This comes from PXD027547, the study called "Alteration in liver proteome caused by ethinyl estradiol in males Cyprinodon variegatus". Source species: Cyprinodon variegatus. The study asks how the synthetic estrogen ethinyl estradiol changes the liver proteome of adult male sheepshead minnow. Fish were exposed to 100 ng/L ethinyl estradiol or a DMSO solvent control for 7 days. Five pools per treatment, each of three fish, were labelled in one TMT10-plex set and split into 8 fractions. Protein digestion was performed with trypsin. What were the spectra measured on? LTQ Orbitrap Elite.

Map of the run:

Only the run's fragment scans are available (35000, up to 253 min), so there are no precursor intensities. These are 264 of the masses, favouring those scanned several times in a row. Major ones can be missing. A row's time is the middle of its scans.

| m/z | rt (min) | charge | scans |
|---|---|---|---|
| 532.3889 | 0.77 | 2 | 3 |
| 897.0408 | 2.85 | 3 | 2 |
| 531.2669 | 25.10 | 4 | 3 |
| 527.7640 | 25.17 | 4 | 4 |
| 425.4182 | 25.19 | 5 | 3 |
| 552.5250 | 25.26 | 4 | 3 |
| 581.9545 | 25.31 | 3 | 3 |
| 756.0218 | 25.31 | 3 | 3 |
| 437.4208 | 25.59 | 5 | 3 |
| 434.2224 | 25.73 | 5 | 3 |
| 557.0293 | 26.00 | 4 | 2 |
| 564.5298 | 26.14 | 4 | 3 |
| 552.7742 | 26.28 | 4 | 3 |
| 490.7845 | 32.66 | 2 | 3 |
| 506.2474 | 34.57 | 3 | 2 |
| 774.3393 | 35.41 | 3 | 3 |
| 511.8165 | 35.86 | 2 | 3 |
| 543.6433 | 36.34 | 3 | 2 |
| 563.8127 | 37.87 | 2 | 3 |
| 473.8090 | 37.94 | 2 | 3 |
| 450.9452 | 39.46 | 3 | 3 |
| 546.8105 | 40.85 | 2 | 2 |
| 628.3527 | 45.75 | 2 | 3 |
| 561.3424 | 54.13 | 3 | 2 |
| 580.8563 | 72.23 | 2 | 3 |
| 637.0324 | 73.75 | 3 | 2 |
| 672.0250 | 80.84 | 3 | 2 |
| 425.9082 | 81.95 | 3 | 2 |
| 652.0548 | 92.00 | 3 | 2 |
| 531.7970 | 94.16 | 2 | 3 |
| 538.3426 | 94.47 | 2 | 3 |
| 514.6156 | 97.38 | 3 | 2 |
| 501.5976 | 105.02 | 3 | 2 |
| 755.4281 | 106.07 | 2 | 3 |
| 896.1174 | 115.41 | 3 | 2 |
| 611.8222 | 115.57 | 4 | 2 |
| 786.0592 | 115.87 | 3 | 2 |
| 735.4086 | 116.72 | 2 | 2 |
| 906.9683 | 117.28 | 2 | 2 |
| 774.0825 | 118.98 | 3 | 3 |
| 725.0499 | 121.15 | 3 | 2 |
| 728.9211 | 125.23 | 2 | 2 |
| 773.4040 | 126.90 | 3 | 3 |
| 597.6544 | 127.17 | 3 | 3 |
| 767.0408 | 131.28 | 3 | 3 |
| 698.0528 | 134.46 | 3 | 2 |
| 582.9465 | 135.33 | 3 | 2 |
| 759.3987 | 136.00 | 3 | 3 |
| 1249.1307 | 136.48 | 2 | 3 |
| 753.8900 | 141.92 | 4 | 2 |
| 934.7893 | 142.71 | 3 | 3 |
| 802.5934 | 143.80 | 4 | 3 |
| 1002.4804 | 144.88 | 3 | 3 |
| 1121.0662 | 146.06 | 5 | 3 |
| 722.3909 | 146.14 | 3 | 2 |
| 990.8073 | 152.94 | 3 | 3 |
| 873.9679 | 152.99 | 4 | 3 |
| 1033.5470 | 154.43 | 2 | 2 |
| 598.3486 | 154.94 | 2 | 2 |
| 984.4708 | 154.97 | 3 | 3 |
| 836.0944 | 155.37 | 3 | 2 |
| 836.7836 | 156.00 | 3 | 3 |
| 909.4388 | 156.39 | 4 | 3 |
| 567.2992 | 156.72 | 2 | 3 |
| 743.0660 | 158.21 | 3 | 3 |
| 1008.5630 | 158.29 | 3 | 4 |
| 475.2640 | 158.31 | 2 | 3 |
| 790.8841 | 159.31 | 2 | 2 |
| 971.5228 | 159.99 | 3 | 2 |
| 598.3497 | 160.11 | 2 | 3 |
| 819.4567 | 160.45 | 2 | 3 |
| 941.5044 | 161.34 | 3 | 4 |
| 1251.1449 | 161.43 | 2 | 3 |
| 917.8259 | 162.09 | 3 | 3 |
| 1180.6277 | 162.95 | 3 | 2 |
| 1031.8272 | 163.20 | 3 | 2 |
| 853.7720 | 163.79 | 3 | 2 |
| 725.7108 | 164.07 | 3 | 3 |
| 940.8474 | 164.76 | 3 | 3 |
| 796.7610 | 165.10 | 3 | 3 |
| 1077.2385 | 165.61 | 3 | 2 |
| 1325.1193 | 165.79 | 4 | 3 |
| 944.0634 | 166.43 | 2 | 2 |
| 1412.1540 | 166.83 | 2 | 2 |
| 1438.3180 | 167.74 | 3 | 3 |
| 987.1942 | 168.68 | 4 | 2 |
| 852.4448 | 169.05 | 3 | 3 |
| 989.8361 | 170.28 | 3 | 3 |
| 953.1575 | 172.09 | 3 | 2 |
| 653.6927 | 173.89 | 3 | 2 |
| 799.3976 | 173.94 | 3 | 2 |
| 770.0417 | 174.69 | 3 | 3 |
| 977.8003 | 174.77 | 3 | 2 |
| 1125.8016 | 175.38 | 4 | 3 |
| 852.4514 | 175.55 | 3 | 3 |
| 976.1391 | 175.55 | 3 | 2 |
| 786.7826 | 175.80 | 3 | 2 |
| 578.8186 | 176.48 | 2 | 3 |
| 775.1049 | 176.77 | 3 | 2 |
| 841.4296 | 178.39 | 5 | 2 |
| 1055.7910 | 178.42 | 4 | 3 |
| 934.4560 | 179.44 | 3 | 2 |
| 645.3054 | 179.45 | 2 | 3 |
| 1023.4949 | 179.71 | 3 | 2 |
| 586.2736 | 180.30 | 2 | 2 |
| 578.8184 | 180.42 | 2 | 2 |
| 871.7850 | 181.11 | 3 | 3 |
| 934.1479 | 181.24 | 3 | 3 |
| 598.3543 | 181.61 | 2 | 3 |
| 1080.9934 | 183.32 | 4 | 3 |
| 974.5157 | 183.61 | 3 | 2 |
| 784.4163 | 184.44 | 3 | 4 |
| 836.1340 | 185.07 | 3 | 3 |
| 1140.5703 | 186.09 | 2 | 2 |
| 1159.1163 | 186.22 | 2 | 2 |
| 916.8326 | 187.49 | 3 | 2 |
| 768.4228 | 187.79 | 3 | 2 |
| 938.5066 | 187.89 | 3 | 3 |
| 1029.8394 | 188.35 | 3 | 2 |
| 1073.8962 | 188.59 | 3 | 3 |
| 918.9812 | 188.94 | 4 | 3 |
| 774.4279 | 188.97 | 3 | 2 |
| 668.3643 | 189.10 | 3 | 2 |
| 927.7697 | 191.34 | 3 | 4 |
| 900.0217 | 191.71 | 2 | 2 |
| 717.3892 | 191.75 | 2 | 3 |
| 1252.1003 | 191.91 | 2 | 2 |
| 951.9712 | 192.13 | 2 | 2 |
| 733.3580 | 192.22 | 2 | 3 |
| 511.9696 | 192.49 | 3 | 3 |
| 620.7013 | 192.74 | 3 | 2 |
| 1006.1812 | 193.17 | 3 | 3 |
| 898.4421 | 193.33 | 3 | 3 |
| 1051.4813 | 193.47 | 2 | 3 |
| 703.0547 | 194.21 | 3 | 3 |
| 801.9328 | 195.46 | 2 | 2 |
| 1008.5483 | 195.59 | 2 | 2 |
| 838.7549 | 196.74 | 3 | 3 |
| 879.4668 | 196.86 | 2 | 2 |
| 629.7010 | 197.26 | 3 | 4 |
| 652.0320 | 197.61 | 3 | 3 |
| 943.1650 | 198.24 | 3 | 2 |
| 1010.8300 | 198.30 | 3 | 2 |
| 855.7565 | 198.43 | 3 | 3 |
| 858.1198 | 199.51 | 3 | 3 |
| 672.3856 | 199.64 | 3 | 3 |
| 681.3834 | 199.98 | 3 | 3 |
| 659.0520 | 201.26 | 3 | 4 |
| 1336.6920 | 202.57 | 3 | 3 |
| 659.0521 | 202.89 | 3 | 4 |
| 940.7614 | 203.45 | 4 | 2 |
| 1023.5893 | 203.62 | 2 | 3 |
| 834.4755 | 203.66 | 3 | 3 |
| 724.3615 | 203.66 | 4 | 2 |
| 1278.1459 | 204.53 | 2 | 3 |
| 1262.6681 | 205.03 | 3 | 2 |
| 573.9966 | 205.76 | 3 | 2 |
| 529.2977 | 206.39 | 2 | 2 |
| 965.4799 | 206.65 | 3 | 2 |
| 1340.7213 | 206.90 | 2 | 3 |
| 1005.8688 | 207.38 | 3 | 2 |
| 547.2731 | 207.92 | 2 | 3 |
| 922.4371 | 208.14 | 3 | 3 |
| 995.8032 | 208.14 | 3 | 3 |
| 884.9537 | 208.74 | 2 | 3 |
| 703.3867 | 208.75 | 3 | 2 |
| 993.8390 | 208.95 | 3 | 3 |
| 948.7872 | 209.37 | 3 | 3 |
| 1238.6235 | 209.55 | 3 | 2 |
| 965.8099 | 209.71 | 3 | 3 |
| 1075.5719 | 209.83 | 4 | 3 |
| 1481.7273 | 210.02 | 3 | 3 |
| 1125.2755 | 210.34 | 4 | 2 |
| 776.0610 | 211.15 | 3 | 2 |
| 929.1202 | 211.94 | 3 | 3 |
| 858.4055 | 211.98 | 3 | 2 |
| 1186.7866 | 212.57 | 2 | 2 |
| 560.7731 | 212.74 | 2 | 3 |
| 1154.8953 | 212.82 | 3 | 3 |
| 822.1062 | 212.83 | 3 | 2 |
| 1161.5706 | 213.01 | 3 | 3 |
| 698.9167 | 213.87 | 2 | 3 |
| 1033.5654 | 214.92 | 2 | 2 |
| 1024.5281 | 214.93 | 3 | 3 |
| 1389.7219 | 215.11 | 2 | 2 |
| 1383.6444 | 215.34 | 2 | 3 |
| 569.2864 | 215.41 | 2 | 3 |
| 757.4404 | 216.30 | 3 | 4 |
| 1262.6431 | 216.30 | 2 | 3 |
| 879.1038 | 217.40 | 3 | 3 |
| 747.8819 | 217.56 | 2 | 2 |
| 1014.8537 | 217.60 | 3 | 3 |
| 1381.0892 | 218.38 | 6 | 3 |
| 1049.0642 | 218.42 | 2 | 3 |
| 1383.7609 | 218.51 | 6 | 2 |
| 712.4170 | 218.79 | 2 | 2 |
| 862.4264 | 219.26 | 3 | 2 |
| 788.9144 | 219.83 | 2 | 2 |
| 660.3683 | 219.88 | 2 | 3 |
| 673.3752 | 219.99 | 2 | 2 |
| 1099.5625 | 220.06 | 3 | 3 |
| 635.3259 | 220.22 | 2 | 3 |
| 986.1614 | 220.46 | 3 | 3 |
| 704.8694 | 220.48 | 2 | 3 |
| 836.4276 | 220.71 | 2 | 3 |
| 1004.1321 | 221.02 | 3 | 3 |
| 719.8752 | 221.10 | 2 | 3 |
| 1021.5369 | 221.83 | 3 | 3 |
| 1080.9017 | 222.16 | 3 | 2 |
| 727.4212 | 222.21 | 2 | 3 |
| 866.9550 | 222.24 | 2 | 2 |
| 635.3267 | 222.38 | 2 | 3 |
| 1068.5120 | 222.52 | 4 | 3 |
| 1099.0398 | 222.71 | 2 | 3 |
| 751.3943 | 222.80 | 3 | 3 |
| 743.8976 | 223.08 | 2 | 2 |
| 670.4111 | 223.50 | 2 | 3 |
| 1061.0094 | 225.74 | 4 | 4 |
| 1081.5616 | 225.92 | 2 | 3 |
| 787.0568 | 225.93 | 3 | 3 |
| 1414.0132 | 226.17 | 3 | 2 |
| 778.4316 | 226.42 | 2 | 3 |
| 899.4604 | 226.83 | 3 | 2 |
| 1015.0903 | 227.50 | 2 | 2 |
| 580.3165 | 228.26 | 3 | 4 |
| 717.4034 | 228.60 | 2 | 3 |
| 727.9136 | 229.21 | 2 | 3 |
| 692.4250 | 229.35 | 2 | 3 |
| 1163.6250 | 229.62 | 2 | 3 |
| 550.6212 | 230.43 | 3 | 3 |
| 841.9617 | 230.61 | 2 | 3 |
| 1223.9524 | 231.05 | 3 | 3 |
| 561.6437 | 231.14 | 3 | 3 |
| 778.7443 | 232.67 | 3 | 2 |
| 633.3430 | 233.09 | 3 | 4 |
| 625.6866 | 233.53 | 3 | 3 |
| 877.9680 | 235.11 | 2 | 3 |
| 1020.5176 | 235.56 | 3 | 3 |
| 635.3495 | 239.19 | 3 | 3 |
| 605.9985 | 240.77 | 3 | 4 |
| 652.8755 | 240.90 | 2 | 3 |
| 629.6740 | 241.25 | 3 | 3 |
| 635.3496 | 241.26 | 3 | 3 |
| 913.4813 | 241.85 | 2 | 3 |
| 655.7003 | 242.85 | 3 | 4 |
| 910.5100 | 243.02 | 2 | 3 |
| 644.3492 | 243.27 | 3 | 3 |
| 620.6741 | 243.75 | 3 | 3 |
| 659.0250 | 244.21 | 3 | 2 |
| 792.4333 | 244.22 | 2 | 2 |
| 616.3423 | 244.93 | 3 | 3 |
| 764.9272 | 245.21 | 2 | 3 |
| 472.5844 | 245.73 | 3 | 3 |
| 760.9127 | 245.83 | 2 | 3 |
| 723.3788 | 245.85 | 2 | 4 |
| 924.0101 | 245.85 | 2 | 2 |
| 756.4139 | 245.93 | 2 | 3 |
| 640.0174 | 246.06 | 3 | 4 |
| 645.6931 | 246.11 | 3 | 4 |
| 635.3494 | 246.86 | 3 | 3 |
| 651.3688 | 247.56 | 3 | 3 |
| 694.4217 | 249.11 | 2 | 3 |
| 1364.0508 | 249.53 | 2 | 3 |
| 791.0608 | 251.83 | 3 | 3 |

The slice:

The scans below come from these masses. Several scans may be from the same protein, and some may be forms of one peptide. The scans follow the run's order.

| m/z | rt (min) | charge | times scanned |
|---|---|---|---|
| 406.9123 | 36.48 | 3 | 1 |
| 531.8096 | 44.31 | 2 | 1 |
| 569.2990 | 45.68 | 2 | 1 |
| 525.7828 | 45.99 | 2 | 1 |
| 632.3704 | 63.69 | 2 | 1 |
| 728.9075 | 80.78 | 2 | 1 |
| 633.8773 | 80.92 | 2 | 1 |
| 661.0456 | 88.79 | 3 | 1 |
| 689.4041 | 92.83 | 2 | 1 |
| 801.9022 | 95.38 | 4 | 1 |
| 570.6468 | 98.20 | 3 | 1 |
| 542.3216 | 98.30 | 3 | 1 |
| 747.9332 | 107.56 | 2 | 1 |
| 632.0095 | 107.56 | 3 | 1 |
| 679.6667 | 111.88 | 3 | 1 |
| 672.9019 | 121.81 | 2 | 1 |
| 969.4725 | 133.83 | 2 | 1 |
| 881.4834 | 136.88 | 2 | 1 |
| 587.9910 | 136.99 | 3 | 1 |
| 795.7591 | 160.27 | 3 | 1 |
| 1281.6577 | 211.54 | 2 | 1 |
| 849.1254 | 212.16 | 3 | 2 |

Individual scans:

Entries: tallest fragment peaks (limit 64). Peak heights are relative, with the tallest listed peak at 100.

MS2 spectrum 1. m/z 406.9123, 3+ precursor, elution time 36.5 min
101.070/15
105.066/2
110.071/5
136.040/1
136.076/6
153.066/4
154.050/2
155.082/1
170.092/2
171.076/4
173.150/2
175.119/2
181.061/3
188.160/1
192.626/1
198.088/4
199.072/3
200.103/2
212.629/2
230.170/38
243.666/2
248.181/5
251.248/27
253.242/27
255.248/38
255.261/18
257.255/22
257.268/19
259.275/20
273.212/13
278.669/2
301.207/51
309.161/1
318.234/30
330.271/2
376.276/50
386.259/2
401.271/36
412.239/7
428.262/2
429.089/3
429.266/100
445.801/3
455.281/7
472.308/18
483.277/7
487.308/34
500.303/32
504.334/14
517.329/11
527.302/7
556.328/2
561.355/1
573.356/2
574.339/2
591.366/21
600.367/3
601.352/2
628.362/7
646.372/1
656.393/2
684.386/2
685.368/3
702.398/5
Peak labels: 101.070 [imm(Q)] | 200.103 [int. QA] | 230.170 [tag ion] | 273.212 [a1] | 301.207 [b1] | 376.276 [y1] | 401.271 [a2] | 412.239 [b2-NH3] | 429.266 [b2] | 472.308 [a3] | 483.277 [b3-NH3] | 487.308 [y2-NH3] | 500.303 [b3] | 504.334 [y2] | 573.356 [y3-H2O] | 574.339 [y3-NH3] | 591.366 [y3] | 600.367 [a4] | 628.362 [b4] | 702.398 [y4-NH3]
Best match: [+229.1629]-AQAQSQK[+229.1629] (99%)
From: Large ribosomal subunit protein eL34 (A0A3Q2D6G0)

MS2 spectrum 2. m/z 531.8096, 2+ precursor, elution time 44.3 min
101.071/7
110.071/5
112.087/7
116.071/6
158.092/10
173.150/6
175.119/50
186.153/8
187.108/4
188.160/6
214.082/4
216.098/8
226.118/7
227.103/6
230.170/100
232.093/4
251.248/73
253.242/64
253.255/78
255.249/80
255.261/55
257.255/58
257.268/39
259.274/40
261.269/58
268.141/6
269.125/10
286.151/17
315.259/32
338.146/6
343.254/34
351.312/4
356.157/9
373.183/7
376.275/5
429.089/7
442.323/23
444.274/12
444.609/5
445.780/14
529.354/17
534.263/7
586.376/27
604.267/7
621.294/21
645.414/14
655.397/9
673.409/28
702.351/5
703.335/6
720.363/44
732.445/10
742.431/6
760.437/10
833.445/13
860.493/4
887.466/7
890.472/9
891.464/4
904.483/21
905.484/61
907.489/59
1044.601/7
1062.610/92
Peak labels: 101.071 [imm(Q)] | 112.087 [imm(R-NH3)] | 158.092 [y1-NH3] | 175.119 [y1] | 214.082 [int. SGS-H2O] | 230.170 [tag ion] | 232.093 [int. SGS] | 286.151 [y2-NH3] | 315.259 [a1] | 343.254 [b1] | 373.183 [y3-NH3] | 442.323 [b2] | 529.354 [b3] | 534.263 [y5] | 586.376 [b4] | 604.267 [y6-NH3] | 621.294 [y6] | 645.414 [a5] | 655.397 [b5-H2O] | 673.409 [b5] | 702.351 [y7-H2O] | 703.335 [y7-NH3] | 720.363 [y7] | 732.445 [a6] | 742.431 [b6-H2O] | 760.437 [b6] | 1062.610 [p]
Best match: [+229.1629]-IVSGSSQR (99%)
From: Si:ch211-103n10.5 (A0A3Q2CTK4)

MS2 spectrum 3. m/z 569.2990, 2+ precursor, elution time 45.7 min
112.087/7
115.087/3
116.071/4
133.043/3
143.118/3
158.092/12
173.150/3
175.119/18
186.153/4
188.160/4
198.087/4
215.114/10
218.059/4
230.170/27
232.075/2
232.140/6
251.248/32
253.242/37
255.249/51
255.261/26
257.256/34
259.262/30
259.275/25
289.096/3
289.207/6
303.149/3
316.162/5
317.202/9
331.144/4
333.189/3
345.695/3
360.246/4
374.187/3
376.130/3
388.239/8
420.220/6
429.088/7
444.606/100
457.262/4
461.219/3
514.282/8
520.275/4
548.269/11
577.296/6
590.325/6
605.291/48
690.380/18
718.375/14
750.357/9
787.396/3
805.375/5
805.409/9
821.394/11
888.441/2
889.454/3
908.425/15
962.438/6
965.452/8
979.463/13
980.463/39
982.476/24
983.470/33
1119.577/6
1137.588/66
Peak labels: 112.087 [imm(R-NH3)] | 133.043 [imm(C(cam))] | 158.092 [y1-NH3] | 175.119 [y1] | 215.114 [y2-NH3] | 230.170 [tag ion] | 232.140 [y2] | 289.096 [int. AC[+57.0215]G] | 289.207 [a1] | 316.162 [y3-NH3] | 317.202 [b1] | 331.144 [int. C[+57.0215]GI] | 333.189 [y3] | 360.246 [a2] | 388.239 [b2] | 420.220 [y4] | 520.275 [a3] | 548.269 [b3] | 577.296 [a4] | 590.325 [y6] | 605.291 [b4] | 690.380 [a5] | 718.375 [b5] | 750.357 [y7] | 787.396 [b6-H2O] | 805.409 [b6] | 821.394 [y8] | 888.441 [b7-H2O] | 1137.588 [p]
Best match: [+229.1629]-SAC[+57.0215]GISTGR (99%)
From: Large ribosomal subunit protein eL34 (A0A3Q2D6G0)

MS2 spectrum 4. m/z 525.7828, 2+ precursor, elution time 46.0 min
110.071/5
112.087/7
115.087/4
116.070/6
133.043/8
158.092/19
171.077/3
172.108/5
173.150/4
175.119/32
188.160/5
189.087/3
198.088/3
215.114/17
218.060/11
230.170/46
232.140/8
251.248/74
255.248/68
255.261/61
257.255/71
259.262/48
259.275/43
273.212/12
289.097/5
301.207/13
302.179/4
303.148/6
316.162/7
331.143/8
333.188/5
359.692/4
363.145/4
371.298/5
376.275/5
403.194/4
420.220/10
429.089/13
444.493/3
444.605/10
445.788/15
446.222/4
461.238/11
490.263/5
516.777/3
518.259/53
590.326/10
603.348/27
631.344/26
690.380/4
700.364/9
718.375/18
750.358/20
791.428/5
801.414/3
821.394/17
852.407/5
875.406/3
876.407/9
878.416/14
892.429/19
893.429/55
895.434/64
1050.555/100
Against scan 3, the neutral mass is about 87.03 Da lighter. Shared peaks include scan 3's y1, y2, y3, y4, y6 and y7. Moved by the same mass: that scan's b2 to 301.207 (b1 here), b3 to 461.238 (b2 here), b4 to 518.259 (b3 here), b5 to 631.344 (b4 here), b6 to 718.375 (b5 here).
Peak labels: 112.087 [imm(R-NH3)] | 133.043 [imm(C(cam))] | 158.092 [y1-NH3] | 175.119 [y1] | 215.114 [y2-NH3] | 230.170 [tag ion] | 232.140 [y2] | 273.212 [a1] | 301.207 [b1] | 316.162 [y3-NH3] | 331.143 [int. C[+57.0215]GI] | 333.188 [y3] | 403.194 [y4-NH3] | 420.220 [y4] | 461.238 [b2] | 490.263 [a3] | 516.777 [p-H2O++] | 518.259 [b3] | 590.326 [y6] | 603.348 [a4] | 631.344 [b4] | 690.380 [a5] | 700.364 [b5-H2O] | 718.375 [b5] | 750.358 [y7] | 801.414 [b6-H2O] | 1050.555 [p]
Best match: [+229.1629]-AC[+57.0215]GISTGR (99%)
From: Large ribosomal subunit protein eL34 (A0A3Q2D6G0)

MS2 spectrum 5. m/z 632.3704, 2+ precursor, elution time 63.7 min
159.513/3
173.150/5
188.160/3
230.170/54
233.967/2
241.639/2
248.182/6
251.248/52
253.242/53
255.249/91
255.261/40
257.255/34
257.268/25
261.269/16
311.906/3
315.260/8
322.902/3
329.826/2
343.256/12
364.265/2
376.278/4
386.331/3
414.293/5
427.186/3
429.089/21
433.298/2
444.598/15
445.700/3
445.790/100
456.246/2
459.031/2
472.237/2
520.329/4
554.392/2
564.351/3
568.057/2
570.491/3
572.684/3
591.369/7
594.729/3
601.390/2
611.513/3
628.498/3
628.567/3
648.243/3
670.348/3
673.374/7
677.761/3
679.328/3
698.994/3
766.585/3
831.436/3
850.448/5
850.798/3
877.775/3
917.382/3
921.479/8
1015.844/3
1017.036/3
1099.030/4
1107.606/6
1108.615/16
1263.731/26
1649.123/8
Peak labels: 230.170 [tag ion] | 315.260 [a1] | 343.256 [b1] | 376.278 [y1] | 414.293 [b2] | 433.298 [y2] | 520.329 [y3] | 591.369 [y4] | 673.374 [b5] | 831.436 [b7] | 850.448 [y7] | 921.479 [y8] | 1263.731 [p]
Best match: [+229.1629]-LASGDASGK[+229.1629] (90%)
From: WD repeat-containing protein 11 (A0A3Q2EAX0)

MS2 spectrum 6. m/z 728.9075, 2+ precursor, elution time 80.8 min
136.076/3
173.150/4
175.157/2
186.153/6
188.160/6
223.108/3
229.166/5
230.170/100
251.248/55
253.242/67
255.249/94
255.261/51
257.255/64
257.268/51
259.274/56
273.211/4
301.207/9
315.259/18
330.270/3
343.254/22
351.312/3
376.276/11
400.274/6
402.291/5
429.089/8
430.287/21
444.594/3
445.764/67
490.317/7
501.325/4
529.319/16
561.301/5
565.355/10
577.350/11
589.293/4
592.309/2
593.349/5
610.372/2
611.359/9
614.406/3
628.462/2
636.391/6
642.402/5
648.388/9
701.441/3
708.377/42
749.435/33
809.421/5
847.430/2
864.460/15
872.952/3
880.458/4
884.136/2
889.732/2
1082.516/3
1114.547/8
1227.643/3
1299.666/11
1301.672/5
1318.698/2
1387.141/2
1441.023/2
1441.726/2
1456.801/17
Peak labels: 136.076 [imm(Y)] | 230.170 [tag ion] | 315.259 [a1] | 343.254 [b1] | 376.276 [y1] | 402.291 [a2] | 430.287 [b2] | 490.317 [y2] | 565.355 [a3] | 577.350 [y3] | 593.349 [b3] | 648.388 [y4] | 708.377 [b4] | 749.435 [y5] | 809.421 [b5] | 847.430 [y6-NH3] | 864.460 [y6] | 880.458 [b6] | 1114.547 [y8] | 1456.801 [p]
Best match: [+229.1629]-LSYN[+0.9840]TASNK[+229.1629] (99%)
From: Large ribosomal subunit protein eL34 (A0A3Q2D6G0)

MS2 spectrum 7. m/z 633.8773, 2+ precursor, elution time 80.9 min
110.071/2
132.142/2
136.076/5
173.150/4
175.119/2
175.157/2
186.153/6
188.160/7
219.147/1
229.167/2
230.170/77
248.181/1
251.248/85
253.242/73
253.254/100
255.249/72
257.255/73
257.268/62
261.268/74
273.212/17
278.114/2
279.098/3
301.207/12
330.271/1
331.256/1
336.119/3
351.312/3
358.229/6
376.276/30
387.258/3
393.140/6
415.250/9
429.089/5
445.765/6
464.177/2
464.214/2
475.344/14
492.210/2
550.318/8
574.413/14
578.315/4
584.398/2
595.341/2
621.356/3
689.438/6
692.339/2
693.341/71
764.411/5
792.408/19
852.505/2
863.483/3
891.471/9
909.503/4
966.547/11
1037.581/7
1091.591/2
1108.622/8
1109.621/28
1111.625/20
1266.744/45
Peak labels: 136.076 [imm(Y)] | 230.170 [tag ion] | 273.212 [a1] | 278.114 [int. GGY] | 301.207 [b1] | 336.119 [int. GYD] | 358.229 [b2] | 376.276 [y1] | 387.258 [a3] | 393.140 [int. GGYD] | 415.250 [b3] | 475.344 [y2] | 550.318 [a4] | 574.413 [y3] | 578.315 [b4] | 689.438 [y4] | 693.341 [b5] | 764.411 [a6] | 792.408 [b6] | 852.505 [y5] | 863.483 [a7] | 891.471 [b7] | 966.547 [y7] | 1266.744 [p]
Best match: [+229.1629]-AGGYDVVK[+229.1629] (99%)
From: Si:ch211-103n10.5 (A0A3Q2CTK4)

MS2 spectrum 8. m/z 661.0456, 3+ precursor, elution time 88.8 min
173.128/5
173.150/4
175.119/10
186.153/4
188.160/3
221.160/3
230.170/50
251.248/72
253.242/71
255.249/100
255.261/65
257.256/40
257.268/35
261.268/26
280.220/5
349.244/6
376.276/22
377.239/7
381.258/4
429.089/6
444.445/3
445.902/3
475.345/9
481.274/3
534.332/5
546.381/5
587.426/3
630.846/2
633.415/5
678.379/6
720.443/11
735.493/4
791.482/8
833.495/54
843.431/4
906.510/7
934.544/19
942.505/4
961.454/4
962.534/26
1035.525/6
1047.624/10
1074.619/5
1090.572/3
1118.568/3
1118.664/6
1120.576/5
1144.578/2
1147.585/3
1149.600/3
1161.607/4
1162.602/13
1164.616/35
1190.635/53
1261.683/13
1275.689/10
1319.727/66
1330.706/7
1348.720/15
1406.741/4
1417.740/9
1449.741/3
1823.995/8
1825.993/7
Peak labels: 230.170 [tag ion] | 376.276 [y1] | 475.345 [y2] | 546.381 [y3] | 587.426 [b1] | 633.415 [y4] | 720.443 [y5] | 791.482 [y6] | 833.495 [b3] | 906.510 [y7] | 934.544 [a4] | 962.534 [b4] | 1261.683 [b7] | 1330.706 [b8-H2O] | 1348.720 [b8] | 1417.740 [b9-H2O]
Best match: [+229.1629]-K[+229.1629]MDEIDASSAVK[+229.1629] (99%)
From: TAR DNA-binding protein 43 (A0A3Q2DT66)

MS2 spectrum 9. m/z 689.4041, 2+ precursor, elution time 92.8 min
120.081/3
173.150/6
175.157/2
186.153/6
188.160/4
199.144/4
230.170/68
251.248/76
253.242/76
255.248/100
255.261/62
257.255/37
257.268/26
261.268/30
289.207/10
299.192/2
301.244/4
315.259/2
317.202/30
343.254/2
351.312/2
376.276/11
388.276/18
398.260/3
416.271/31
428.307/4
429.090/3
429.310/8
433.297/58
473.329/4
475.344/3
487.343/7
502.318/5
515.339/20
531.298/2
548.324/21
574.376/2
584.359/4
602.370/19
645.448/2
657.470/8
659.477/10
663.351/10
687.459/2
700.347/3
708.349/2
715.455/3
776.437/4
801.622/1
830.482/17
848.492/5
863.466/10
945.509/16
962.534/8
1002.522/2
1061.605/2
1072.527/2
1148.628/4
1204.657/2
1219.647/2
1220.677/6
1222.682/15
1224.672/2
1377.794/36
Peak labels: 230.170 [tag ion] | 289.207 [a1] | 317.202 [b1] | 376.276 [y1] | 388.276 [a2] | 398.260 [b2-H2O] | 416.271 [b2] | 433.297 [y2] | 487.343 [a3] | 515.339 [b3] | 548.324 [y3] | 574.376 [a4] | 584.359 [b4-H2O] | 602.370 [b4] | 663.351 [y4] | 687.459 [a5] | 715.455 [b5] | 776.437 [y5] | 830.482 [b6] | 863.466 [y6] | 945.509 [b7] | 962.534 [y7] | 1002.522 [b8] | 1061.605 [y8] | 1377.794 [p]
Best match: [+229.1629]-SVVSLDN[+0.9840]GK[+229.1629] (99%)
From: Cellular retinoic acid-binding protein 1 (A0A3Q2CAK9)

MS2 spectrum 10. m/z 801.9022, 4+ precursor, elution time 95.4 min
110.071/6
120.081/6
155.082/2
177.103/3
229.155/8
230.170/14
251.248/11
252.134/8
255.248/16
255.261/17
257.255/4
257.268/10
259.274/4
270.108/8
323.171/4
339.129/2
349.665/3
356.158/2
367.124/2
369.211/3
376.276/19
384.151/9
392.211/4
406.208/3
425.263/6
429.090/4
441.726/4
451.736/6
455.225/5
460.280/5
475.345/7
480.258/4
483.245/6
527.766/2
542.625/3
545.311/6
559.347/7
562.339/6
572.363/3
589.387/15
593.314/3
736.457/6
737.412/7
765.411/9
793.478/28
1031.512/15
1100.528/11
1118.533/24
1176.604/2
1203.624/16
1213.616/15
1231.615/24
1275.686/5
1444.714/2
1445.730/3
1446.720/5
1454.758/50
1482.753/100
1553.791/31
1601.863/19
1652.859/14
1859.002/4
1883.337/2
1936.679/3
Peak labels: nothing assigned
Best match: no reliable match

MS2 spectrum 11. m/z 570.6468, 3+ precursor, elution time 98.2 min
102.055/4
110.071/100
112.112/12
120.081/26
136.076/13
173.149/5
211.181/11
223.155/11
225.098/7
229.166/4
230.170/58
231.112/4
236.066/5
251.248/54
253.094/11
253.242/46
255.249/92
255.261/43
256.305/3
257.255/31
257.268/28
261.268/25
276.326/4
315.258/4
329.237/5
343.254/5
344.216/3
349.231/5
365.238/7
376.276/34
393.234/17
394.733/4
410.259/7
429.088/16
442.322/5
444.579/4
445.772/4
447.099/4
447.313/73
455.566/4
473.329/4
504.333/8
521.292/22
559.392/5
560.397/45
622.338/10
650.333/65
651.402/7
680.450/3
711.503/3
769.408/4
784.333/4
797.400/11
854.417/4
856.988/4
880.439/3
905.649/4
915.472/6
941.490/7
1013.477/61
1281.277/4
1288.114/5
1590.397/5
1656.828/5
Peak labels: 102.055 [imm(E)] | 110.071 [imm(H)] | 120.081 [imm(F)] | 136.076 [imm(Y)] | 225.098 [int. DH-CO] | 230.170 [tag ion] | 253.094 [int. DH] | 349.231 [y4++] | 365.238 [a1] | 376.276 [y1] | 393.234 [b1] | 447.313 [y2] | 521.292 [b2] | 560.397 [y3] | 622.338 [a3] | 650.333 [b3] | 769.408 [a4] | 797.400 [b4] | 880.439 [b5-H2O] | 1013.477 [b6]
Best match: [+229.1629]-YQEFTDHLAK[+229.1629] (99%)
From: Small ribosomal subunit protein uS5 (A0A3Q2G9R7)

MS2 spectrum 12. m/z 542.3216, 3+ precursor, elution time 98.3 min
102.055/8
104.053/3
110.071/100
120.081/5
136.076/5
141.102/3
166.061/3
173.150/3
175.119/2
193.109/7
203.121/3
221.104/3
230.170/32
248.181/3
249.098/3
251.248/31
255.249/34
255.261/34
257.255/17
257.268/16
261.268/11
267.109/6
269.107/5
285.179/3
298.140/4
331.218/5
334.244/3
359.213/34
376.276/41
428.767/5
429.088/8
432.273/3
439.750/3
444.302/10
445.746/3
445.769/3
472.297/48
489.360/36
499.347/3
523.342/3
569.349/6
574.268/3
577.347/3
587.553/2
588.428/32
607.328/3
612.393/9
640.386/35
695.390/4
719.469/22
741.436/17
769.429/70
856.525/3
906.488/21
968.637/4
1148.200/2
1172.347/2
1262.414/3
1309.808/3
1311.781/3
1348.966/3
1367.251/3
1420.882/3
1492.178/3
Peak labels: 102.055 [imm(E)] | 104.053 [imm(M)] | 110.071 [imm(H)] | 230.170 [tag ion] | 249.098 [int. EH-H2O] | 267.109 [int. EH] | 269.107 [int. HM] | 298.140 [int. PAE] | 331.218 [a1] | 359.213 [b1] | 376.276 [y1] | 428.767 [y5++] | 444.302 [a2] | 472.297 [b2] | 489.360 [y2] | 569.349 [b3] | 588.428 [y3] | 612.393 [a4] | 640.386 [b4] | 719.469 [y4] | 741.436 [a5] | 769.429 [b5] | 856.525 [y5] | 906.488 [b6]
Best match: [+229.1629]-EIPAEHMVLK[+229.1629] (99%)
From: Protein transport protein Sec31A (A0A3Q2DRH3)

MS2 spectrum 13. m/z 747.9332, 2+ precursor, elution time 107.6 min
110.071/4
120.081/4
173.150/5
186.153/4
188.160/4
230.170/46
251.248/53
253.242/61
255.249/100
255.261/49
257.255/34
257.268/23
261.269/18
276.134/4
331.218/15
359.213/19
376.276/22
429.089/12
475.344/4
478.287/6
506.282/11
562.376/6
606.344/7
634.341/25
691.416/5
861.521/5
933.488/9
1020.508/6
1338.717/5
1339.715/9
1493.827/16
Peak labels: 120.081 [imm(F)] | 230.170 [tag ion] | 331.218 [a1] | 359.213 [b1] | 376.276 [y1] | 475.344 [y2] | 478.287 [a2] | 506.282 [b2] | 562.376 [y3] | 606.344 [a3] | 634.341 [b3] | 691.416 [y4] | 861.521 [y6] | 933.488 [b6]
Best match: [+229.1629]-EFQLGESVK[+229.1629] (99%)
From: Guanine nucleotide binding protein (G protein), alpha 13b (A0A3Q2CQH1)

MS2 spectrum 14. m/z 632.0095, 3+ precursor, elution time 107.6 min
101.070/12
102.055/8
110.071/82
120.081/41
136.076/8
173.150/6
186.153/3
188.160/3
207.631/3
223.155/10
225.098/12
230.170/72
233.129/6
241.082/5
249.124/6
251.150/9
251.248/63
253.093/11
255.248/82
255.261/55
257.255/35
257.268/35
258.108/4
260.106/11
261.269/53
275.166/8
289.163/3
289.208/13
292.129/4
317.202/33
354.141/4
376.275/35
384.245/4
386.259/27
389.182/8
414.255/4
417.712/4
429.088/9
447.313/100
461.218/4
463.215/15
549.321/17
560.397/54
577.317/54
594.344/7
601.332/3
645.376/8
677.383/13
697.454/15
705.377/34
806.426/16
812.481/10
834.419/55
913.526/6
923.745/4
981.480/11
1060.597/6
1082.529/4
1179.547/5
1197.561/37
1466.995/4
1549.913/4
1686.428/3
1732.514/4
Against scan 11, the neutral mass is about 184.09 Da heavier. Recurring here: scan 11's y1, y2 and y3. Moved by the same mass: scan 11's b1 to 577.317 (b3 here), b2 to 705.377 (b4 here), b3 to 834.419 (b5 here), b4 to 981.480 (b6 here), b6 to 1197.561 (b8 here).
Peak labels: 101.070 [imm(Q)] | 102.055 [imm(E)] | 110.071 [imm(H)] | 120.081 [imm(F)] | 136.076 [imm(Y)] | 223.155 [int. HL-CO] | 225.098 [int. DH-CO] | 230.170 [tag ion] | 249.124 [int. FT] | 251.150 [int. HL] | 253.093 [int. DH] | 258.108 [int. QE] | 289.208 [a1] | 292.129 [int. YQ] | 317.202 [b1] | 354.141 [int. TDH] | 376.275 [y1] | 386.259 [a2] | 389.182 [int. PYQ] | 414.255 [b2] | 447.313 [y2] | 549.321 [a3] | 560.397 [y3] | 577.317 [b3] | 677.383 [a4] | 697.454 [y4] | 705.377 [b4] | 806.426 [a5] | 812.481 [y5] | 834.419 [b5] | 913.526 [y6] | 981.480 [b6] | 1060.597 [y7] | 1082.529 [b7] | 1179.547 [b8-H2O] | 1197.561 [b8]
Best match: [+229.1629]-SPYQEFTDHLAK[+229.1629] (99%)
From: Small ribosomal subunit protein uS5 (A0A3Q2G9R7)

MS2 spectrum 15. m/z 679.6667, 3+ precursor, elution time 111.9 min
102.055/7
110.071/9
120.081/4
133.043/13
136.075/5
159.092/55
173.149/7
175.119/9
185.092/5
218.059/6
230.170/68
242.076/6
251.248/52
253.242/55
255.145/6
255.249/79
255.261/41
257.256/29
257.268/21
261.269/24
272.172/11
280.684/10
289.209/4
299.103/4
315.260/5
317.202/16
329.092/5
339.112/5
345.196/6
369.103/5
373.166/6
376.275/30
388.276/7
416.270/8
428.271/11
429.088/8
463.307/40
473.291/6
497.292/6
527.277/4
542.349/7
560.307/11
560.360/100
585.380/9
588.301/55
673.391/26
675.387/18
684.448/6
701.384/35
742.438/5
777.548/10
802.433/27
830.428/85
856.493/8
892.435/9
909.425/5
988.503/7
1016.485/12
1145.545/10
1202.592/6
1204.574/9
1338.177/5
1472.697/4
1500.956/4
Peak labels: 102.055 [imm(E)] | 133.043 [imm(C(cam))] | 159.092 [imm(W)] | 185.092 [int. PS] | 218.059 [int. GC[+57.0215]] | 230.170 [tag ion] | 272.172 [y3-NH3++] | 280.684 [y3++] | 376.275 [y1] | 428.271 [b2] | 463.307 [y2] | 542.349 [y3-H2O] | 560.307 [a3] | 560.360 [y3] | 588.301 [b3] | 673.391 [a4] | 675.387 [y4] | 701.384 [b4] | 802.433 [a5] | 830.428 [b5] | 892.435 [y6] | 1145.545 [b7]
Best match: [+229.1629]-PTC[+57.0215]IEWEGC[+57.0215]DPSK[+229.1629] (99%)
From: Phosphatidylethanolamine binding protein 1 (A0A3Q2D9X0)

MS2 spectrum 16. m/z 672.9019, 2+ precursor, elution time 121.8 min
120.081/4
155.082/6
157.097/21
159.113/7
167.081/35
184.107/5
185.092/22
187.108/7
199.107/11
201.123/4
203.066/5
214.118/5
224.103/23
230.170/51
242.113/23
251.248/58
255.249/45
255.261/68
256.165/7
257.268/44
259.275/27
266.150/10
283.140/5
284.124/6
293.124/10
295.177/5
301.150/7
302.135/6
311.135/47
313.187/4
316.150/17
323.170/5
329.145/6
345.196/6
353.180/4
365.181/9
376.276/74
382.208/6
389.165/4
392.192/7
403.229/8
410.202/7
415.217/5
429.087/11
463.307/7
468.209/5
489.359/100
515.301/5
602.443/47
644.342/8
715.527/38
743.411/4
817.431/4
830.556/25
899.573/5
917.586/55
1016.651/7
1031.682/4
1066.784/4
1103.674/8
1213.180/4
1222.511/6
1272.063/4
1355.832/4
Peak labels: 155.082 [int. GP] | 157.097 [int. PS-CO] | 159.113 [int. SV-CO] | 167.081 [int. PS-H2O] | 185.092 [int. PS] | 187.108 [int. SV] | 203.066 [int. SD] | 214.118 [a3] | 224.103 [b3-H2O] | 230.170 [tag ion] | 242.113 [b3] | 284.124 [int. VSD-H2O] | 301.150 [a4] | 302.135 [int. VSD] | 311.135 [b4-H2O] | 316.150 [int. SDL] | 329.145 [b4] | 376.276 [y1] | 389.165 [int. SVSD] | 410.202 [b5-H2O] | 415.217 [int. VSDL] | 489.359 [y2] | 602.443 [y3] | 715.527 [y4] | 830.556 [y5] | 899.573 [y6-H2O] | 917.586 [y6] | 1016.651 [y7]
Best match: SGPSVSDLILK[+229.1629] (90%); SPGSVSDLILK[+229.1629] (5%)
The order of two neighbouring residues is in doubt.
From: Si:ch211-103n10.5 (A0A3Q2CTK4)

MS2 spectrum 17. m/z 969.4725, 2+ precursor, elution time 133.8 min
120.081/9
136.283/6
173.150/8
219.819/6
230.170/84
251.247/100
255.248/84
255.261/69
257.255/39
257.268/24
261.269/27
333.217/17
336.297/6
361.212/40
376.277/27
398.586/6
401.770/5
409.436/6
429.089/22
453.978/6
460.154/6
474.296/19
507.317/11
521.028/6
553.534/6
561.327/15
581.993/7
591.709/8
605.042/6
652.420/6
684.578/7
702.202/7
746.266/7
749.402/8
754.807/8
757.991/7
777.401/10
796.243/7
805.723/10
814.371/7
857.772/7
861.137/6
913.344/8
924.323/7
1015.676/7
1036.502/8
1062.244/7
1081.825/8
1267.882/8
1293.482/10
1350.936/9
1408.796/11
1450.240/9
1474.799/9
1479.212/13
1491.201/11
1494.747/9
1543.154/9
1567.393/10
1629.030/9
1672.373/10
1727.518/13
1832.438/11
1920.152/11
Peak labels: 120.081 [imm(F)] | 230.170 [tag ion] | 333.217 [a1] | 361.212 [b1] | 376.277 [y1] | 474.296 [b2] | 507.317 [y2] | 561.327 [b3] | 777.401 [b5]
Best match: [+229.1629]-MISSENFDDYMK[+229.1629] (99%)
From: Cellular retinoic acid-binding protein 1 (A0A3Q2CAK9)

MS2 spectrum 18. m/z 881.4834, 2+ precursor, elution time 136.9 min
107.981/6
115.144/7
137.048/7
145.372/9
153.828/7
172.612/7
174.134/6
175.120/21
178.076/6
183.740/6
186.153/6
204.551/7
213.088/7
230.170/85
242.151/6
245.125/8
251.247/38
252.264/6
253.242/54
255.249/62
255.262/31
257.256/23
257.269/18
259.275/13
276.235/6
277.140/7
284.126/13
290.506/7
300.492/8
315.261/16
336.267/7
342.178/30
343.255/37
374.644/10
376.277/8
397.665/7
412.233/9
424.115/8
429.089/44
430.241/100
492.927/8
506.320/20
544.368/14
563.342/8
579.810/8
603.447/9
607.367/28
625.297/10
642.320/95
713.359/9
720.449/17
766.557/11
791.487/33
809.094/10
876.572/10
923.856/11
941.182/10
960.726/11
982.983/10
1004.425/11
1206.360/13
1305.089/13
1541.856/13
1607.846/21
Peak labels: 175.120 [y1] | 230.170 [tag ion] | 245.125 [y2-NH3] | 284.126 [int. PDA] | 315.261 [a1] | 342.178 [y3-NH3] | 343.255 [b1] | 412.233 [y4-H2O] | 430.241 [y4] | 506.320 [b2] | 607.367 [b3] | 625.297 [y6-NH3] | 642.320 [y6] | 720.449 [b4] | 791.487 [b5]
Best match: [+229.1629]-LYTLALTDPDAPSR (99%)
From: Phosphatidylethanolamine binding protein 1 (A0A3Q2D9X0)

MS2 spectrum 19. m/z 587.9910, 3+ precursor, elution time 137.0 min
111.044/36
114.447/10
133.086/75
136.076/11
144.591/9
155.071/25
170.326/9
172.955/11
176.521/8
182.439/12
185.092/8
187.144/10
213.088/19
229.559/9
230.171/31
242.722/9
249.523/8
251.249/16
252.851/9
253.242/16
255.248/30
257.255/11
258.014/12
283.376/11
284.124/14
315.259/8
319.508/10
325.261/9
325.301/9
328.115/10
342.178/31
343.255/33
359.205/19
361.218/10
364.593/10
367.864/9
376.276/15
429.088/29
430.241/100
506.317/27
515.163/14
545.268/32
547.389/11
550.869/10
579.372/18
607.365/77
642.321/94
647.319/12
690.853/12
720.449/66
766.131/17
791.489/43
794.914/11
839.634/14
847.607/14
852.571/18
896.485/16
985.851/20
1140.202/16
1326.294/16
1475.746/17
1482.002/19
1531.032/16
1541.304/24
The same neutral mass as scan 18, at another charge and at about the same time. Shared peaks include that scan's b1, b2, b3, b4, b5, y4 and y6.
Peak labels: 136.076 [imm(Y)] | 185.092 [int. PS] | 213.088 [int. DP] | 230.171 [tag ion] | 284.124 [int. PDA] | 315.259 [a1] | 328.115 [int. DPD] | 342.178 [y3-NH3] | 343.255 [b1] | 359.205 [y3] | 430.241 [y4] | 506.317 [b2] | 545.268 [y5] | 579.372 [a3] | 607.365 [b3] | 642.321 [y6] | 720.449 [b4] | 791.489 [b5]
Best match: [+229.1629]-LYTLALTDPDAPSR (99%)
From: Phosphatidylethanolamine binding protein 1 (A0A3Q2D9X0)

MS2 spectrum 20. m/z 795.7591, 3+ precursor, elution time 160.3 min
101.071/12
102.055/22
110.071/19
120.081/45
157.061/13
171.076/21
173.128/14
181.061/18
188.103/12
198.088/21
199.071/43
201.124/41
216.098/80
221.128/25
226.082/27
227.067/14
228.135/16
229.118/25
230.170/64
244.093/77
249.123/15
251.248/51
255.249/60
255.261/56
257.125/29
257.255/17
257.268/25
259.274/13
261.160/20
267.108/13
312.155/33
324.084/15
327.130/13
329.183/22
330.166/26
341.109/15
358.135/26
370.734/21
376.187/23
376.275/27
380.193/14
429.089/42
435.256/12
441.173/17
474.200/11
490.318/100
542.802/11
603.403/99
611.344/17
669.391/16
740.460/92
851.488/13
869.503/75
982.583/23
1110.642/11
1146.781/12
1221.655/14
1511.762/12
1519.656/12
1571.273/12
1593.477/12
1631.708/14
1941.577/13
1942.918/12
Peak labels: 101.071 [imm(Q)] | 102.055 [imm(E)] | 110.071 [imm(H)] | 230.170 [tag ion] | 370.734 [y4++] | 376.275 [y1] | 380.193 [int. EHL] | 435.256 [y5++] | 490.318 [y2] | 603.403 [y3] | 740.460 [y4] | 851.488 [y5-H2O] | 869.503 [y5] | 1110.642 [y7] | 1942.918 [y15-NH3]
Best match: [+229.1629]-VPGNNAM[+15.9949]VSC[+57.0215]LQEHLNK[+229.1629] (90%)
From: Rho GTPase activating protein 23b (A0A3Q2DZM5)

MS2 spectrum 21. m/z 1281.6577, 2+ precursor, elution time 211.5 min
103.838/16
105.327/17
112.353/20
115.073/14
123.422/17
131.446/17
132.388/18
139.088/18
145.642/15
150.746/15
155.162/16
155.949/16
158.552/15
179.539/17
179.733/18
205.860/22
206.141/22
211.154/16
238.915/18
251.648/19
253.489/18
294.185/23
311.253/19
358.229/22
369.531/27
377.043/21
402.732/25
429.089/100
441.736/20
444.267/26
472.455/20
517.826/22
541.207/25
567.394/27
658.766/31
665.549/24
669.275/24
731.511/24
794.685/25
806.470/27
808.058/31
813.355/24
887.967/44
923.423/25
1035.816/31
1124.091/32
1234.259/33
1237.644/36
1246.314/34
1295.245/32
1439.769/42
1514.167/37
Peak labels: nothing assigned
Best match: unassigned

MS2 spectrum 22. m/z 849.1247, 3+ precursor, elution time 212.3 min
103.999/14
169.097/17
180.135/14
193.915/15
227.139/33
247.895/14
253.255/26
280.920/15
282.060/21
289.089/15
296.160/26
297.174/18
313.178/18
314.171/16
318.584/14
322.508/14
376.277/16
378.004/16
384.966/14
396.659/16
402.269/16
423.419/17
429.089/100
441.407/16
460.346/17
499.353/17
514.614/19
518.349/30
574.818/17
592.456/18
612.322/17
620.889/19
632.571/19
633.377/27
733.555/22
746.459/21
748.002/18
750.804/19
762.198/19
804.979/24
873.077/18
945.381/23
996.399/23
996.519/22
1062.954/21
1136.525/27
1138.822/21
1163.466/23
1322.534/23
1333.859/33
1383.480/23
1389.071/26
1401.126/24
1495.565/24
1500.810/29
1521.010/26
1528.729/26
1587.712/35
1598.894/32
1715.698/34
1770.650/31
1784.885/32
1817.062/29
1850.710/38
Peak labels: 227.139 [b2] | 296.160 [b3-H2O] | 314.171 [b3] | 376.277 [y1] | 518.349 [y3] | 633.377 [y4] | 746.459 [y5]
Best match: [+42.0106]-ALSPAVSTLTENPTEVFLDAAK[+229.1629] (90%)
From: Peptide-N(4)-(N-acetyl-beta-glucosaminyl)asparagine amidase (A0A3Q2CPZ5)

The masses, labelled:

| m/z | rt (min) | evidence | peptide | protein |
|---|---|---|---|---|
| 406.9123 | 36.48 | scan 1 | [+229.1629]-AQAQSQK[+229.1629] | Large ribosomal subunit protein eL34 (A0A3Q2D6G0) |
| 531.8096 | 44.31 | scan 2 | [+229.1629]-IVSGSSQR | Si:ch211-103n10.5 (A0A3Q2CTK4) |
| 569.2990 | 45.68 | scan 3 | [+229.1629]-SAC[+57.0215]GISTGR | Large ribosomal subunit protein eL34 (A0A3Q2D6G0) |
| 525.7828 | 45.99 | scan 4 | [+229.1629]-AC[+57.0215]GISTGR | Large ribosomal subunit protein eL34 (A0A3Q2D6G0) |
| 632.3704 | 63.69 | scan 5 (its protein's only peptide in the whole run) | [+229.1629]-LASGDASGK[+229.1629] | WD repeat-containing protein 11 (A0A3Q2EAX0) (rests on one peptide) |
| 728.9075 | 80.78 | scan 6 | [+229.1629]-LSYN[+0.9840]TASNK[+229.1629] | Large ribosomal subunit protein eL34 (A0A3Q2D6G0) |
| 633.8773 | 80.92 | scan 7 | [+229.1629]-AGGYDVVK[+229.1629] | Si:ch211-103n10.5 (A0A3Q2CTK4) |
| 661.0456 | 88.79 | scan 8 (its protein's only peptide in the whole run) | [+229.1629]-K[+229.1629]MDEIDASSAVK[+229.1629] | TAR DNA-binding protein 43 (A0A3Q2DT66) (rests on one peptide) |
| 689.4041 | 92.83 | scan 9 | [+229.1629]-SVVSLDN[+0.9840]GK[+229.1629] | Cellular retinoic acid-binding protein 1 (A0A3Q2CAK9) |
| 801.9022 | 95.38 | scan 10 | unlabelled | - |
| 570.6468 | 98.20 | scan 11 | [+229.1629]-YQEFTDHLAK[+229.1629] | Small ribosomal subunit protein uS5 (A0A3Q2G9R7) |
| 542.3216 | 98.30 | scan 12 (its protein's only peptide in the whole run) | [+229.1629]-EIPAEHMVLK[+229.1629] | Protein transport protein Sec31A (A0A3Q2DRH3) (rests on one peptide) |
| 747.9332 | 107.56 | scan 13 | [+229.1629]-EFQLGESVK[+229.1629] | Guanine nucleotide binding protein (G protein), alpha 13b (A0A3Q2CQH1) |
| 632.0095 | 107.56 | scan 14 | [+229.1629]-SPYQEFTDHLAK[+229.1629] | Small ribosomal subunit protein uS5 (A0A3Q2G9R7) |
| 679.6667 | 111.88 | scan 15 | [+229.1629]-PTC[+57.0215]IEWEGC[+57.0215]DPSK[+229.1629] | Phosphatidylethanolamine binding protein 1 (A0A3Q2D9X0) |
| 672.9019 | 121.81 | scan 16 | SGPSVSDLILK[+229.1629] | Si:ch211-103n10.5 (A0A3Q2CTK4) |
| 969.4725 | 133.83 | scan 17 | [+229.1629]-MISSENFDDYMK[+229.1629] | Cellular retinoic acid-binding protein 1 (A0A3Q2CAK9) |
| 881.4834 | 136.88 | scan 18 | [+229.1629]-LYTLALTDPDAPSR | Phosphatidylethanolamine binding protein 1 (A0A3Q2D9X0) |
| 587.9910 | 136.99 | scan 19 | [+229.1629]-LYTLALTDPDAPSR | Phosphatidylethanolamine binding protein 1 (A0A3Q2D9X0) |
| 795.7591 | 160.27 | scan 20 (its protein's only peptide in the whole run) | [+229.1629]-VPGNNAM[+15.9949]VSC[+57.0215]LQEHLNK[+229.1629] | Rho GTPase activating protein 23b (A0A3Q2DZM5) (rests on one peptide) |
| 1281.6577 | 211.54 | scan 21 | unlabelled | - |
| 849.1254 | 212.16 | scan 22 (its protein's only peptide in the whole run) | [+42.0106]-ALSPAVSTLTENPTEVFLDAAK[+229.1629] | Peptide-N(4)-(N-acetyl-beta-glucosaminyl)asparagine amidase (A0A3Q2CPZ5) (rests on one peptide) |

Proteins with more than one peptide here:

- Scans 1, 3, 4 and 6: 4 peptides of Large ribosomal subunit protein eL34 (A0A3Q2D6G0). These scans cover residues 11-19, 44-52 and 109-115 of its 117 residues.
- Scans 2, 7 and 16: 3 peptides of Si:ch211-103n10.5 (A0A3Q2CTK4). These scans cover residues 24-42 and 56-63 of its 113 residues.
- Scans 9 and 17: 2 peptides of Cellular retinoic acid-binding protein 1 (A0A3Q2CAK9). These scans cover residues 11-22 and 84-92 of its 133 residues.
- Scans 11 and 14: 2 peptides of Small ribosomal subunit protein uS5 (A0A3Q2G9R7). These scans cover residues 461-472 of its 490 residues.
- Scans 15, 18 and 19: 2 peptides of Phosphatidylethanolamine binding protein 1 (A0A3Q2D9X0). These scans cover residues 50-76 of its 187 residues.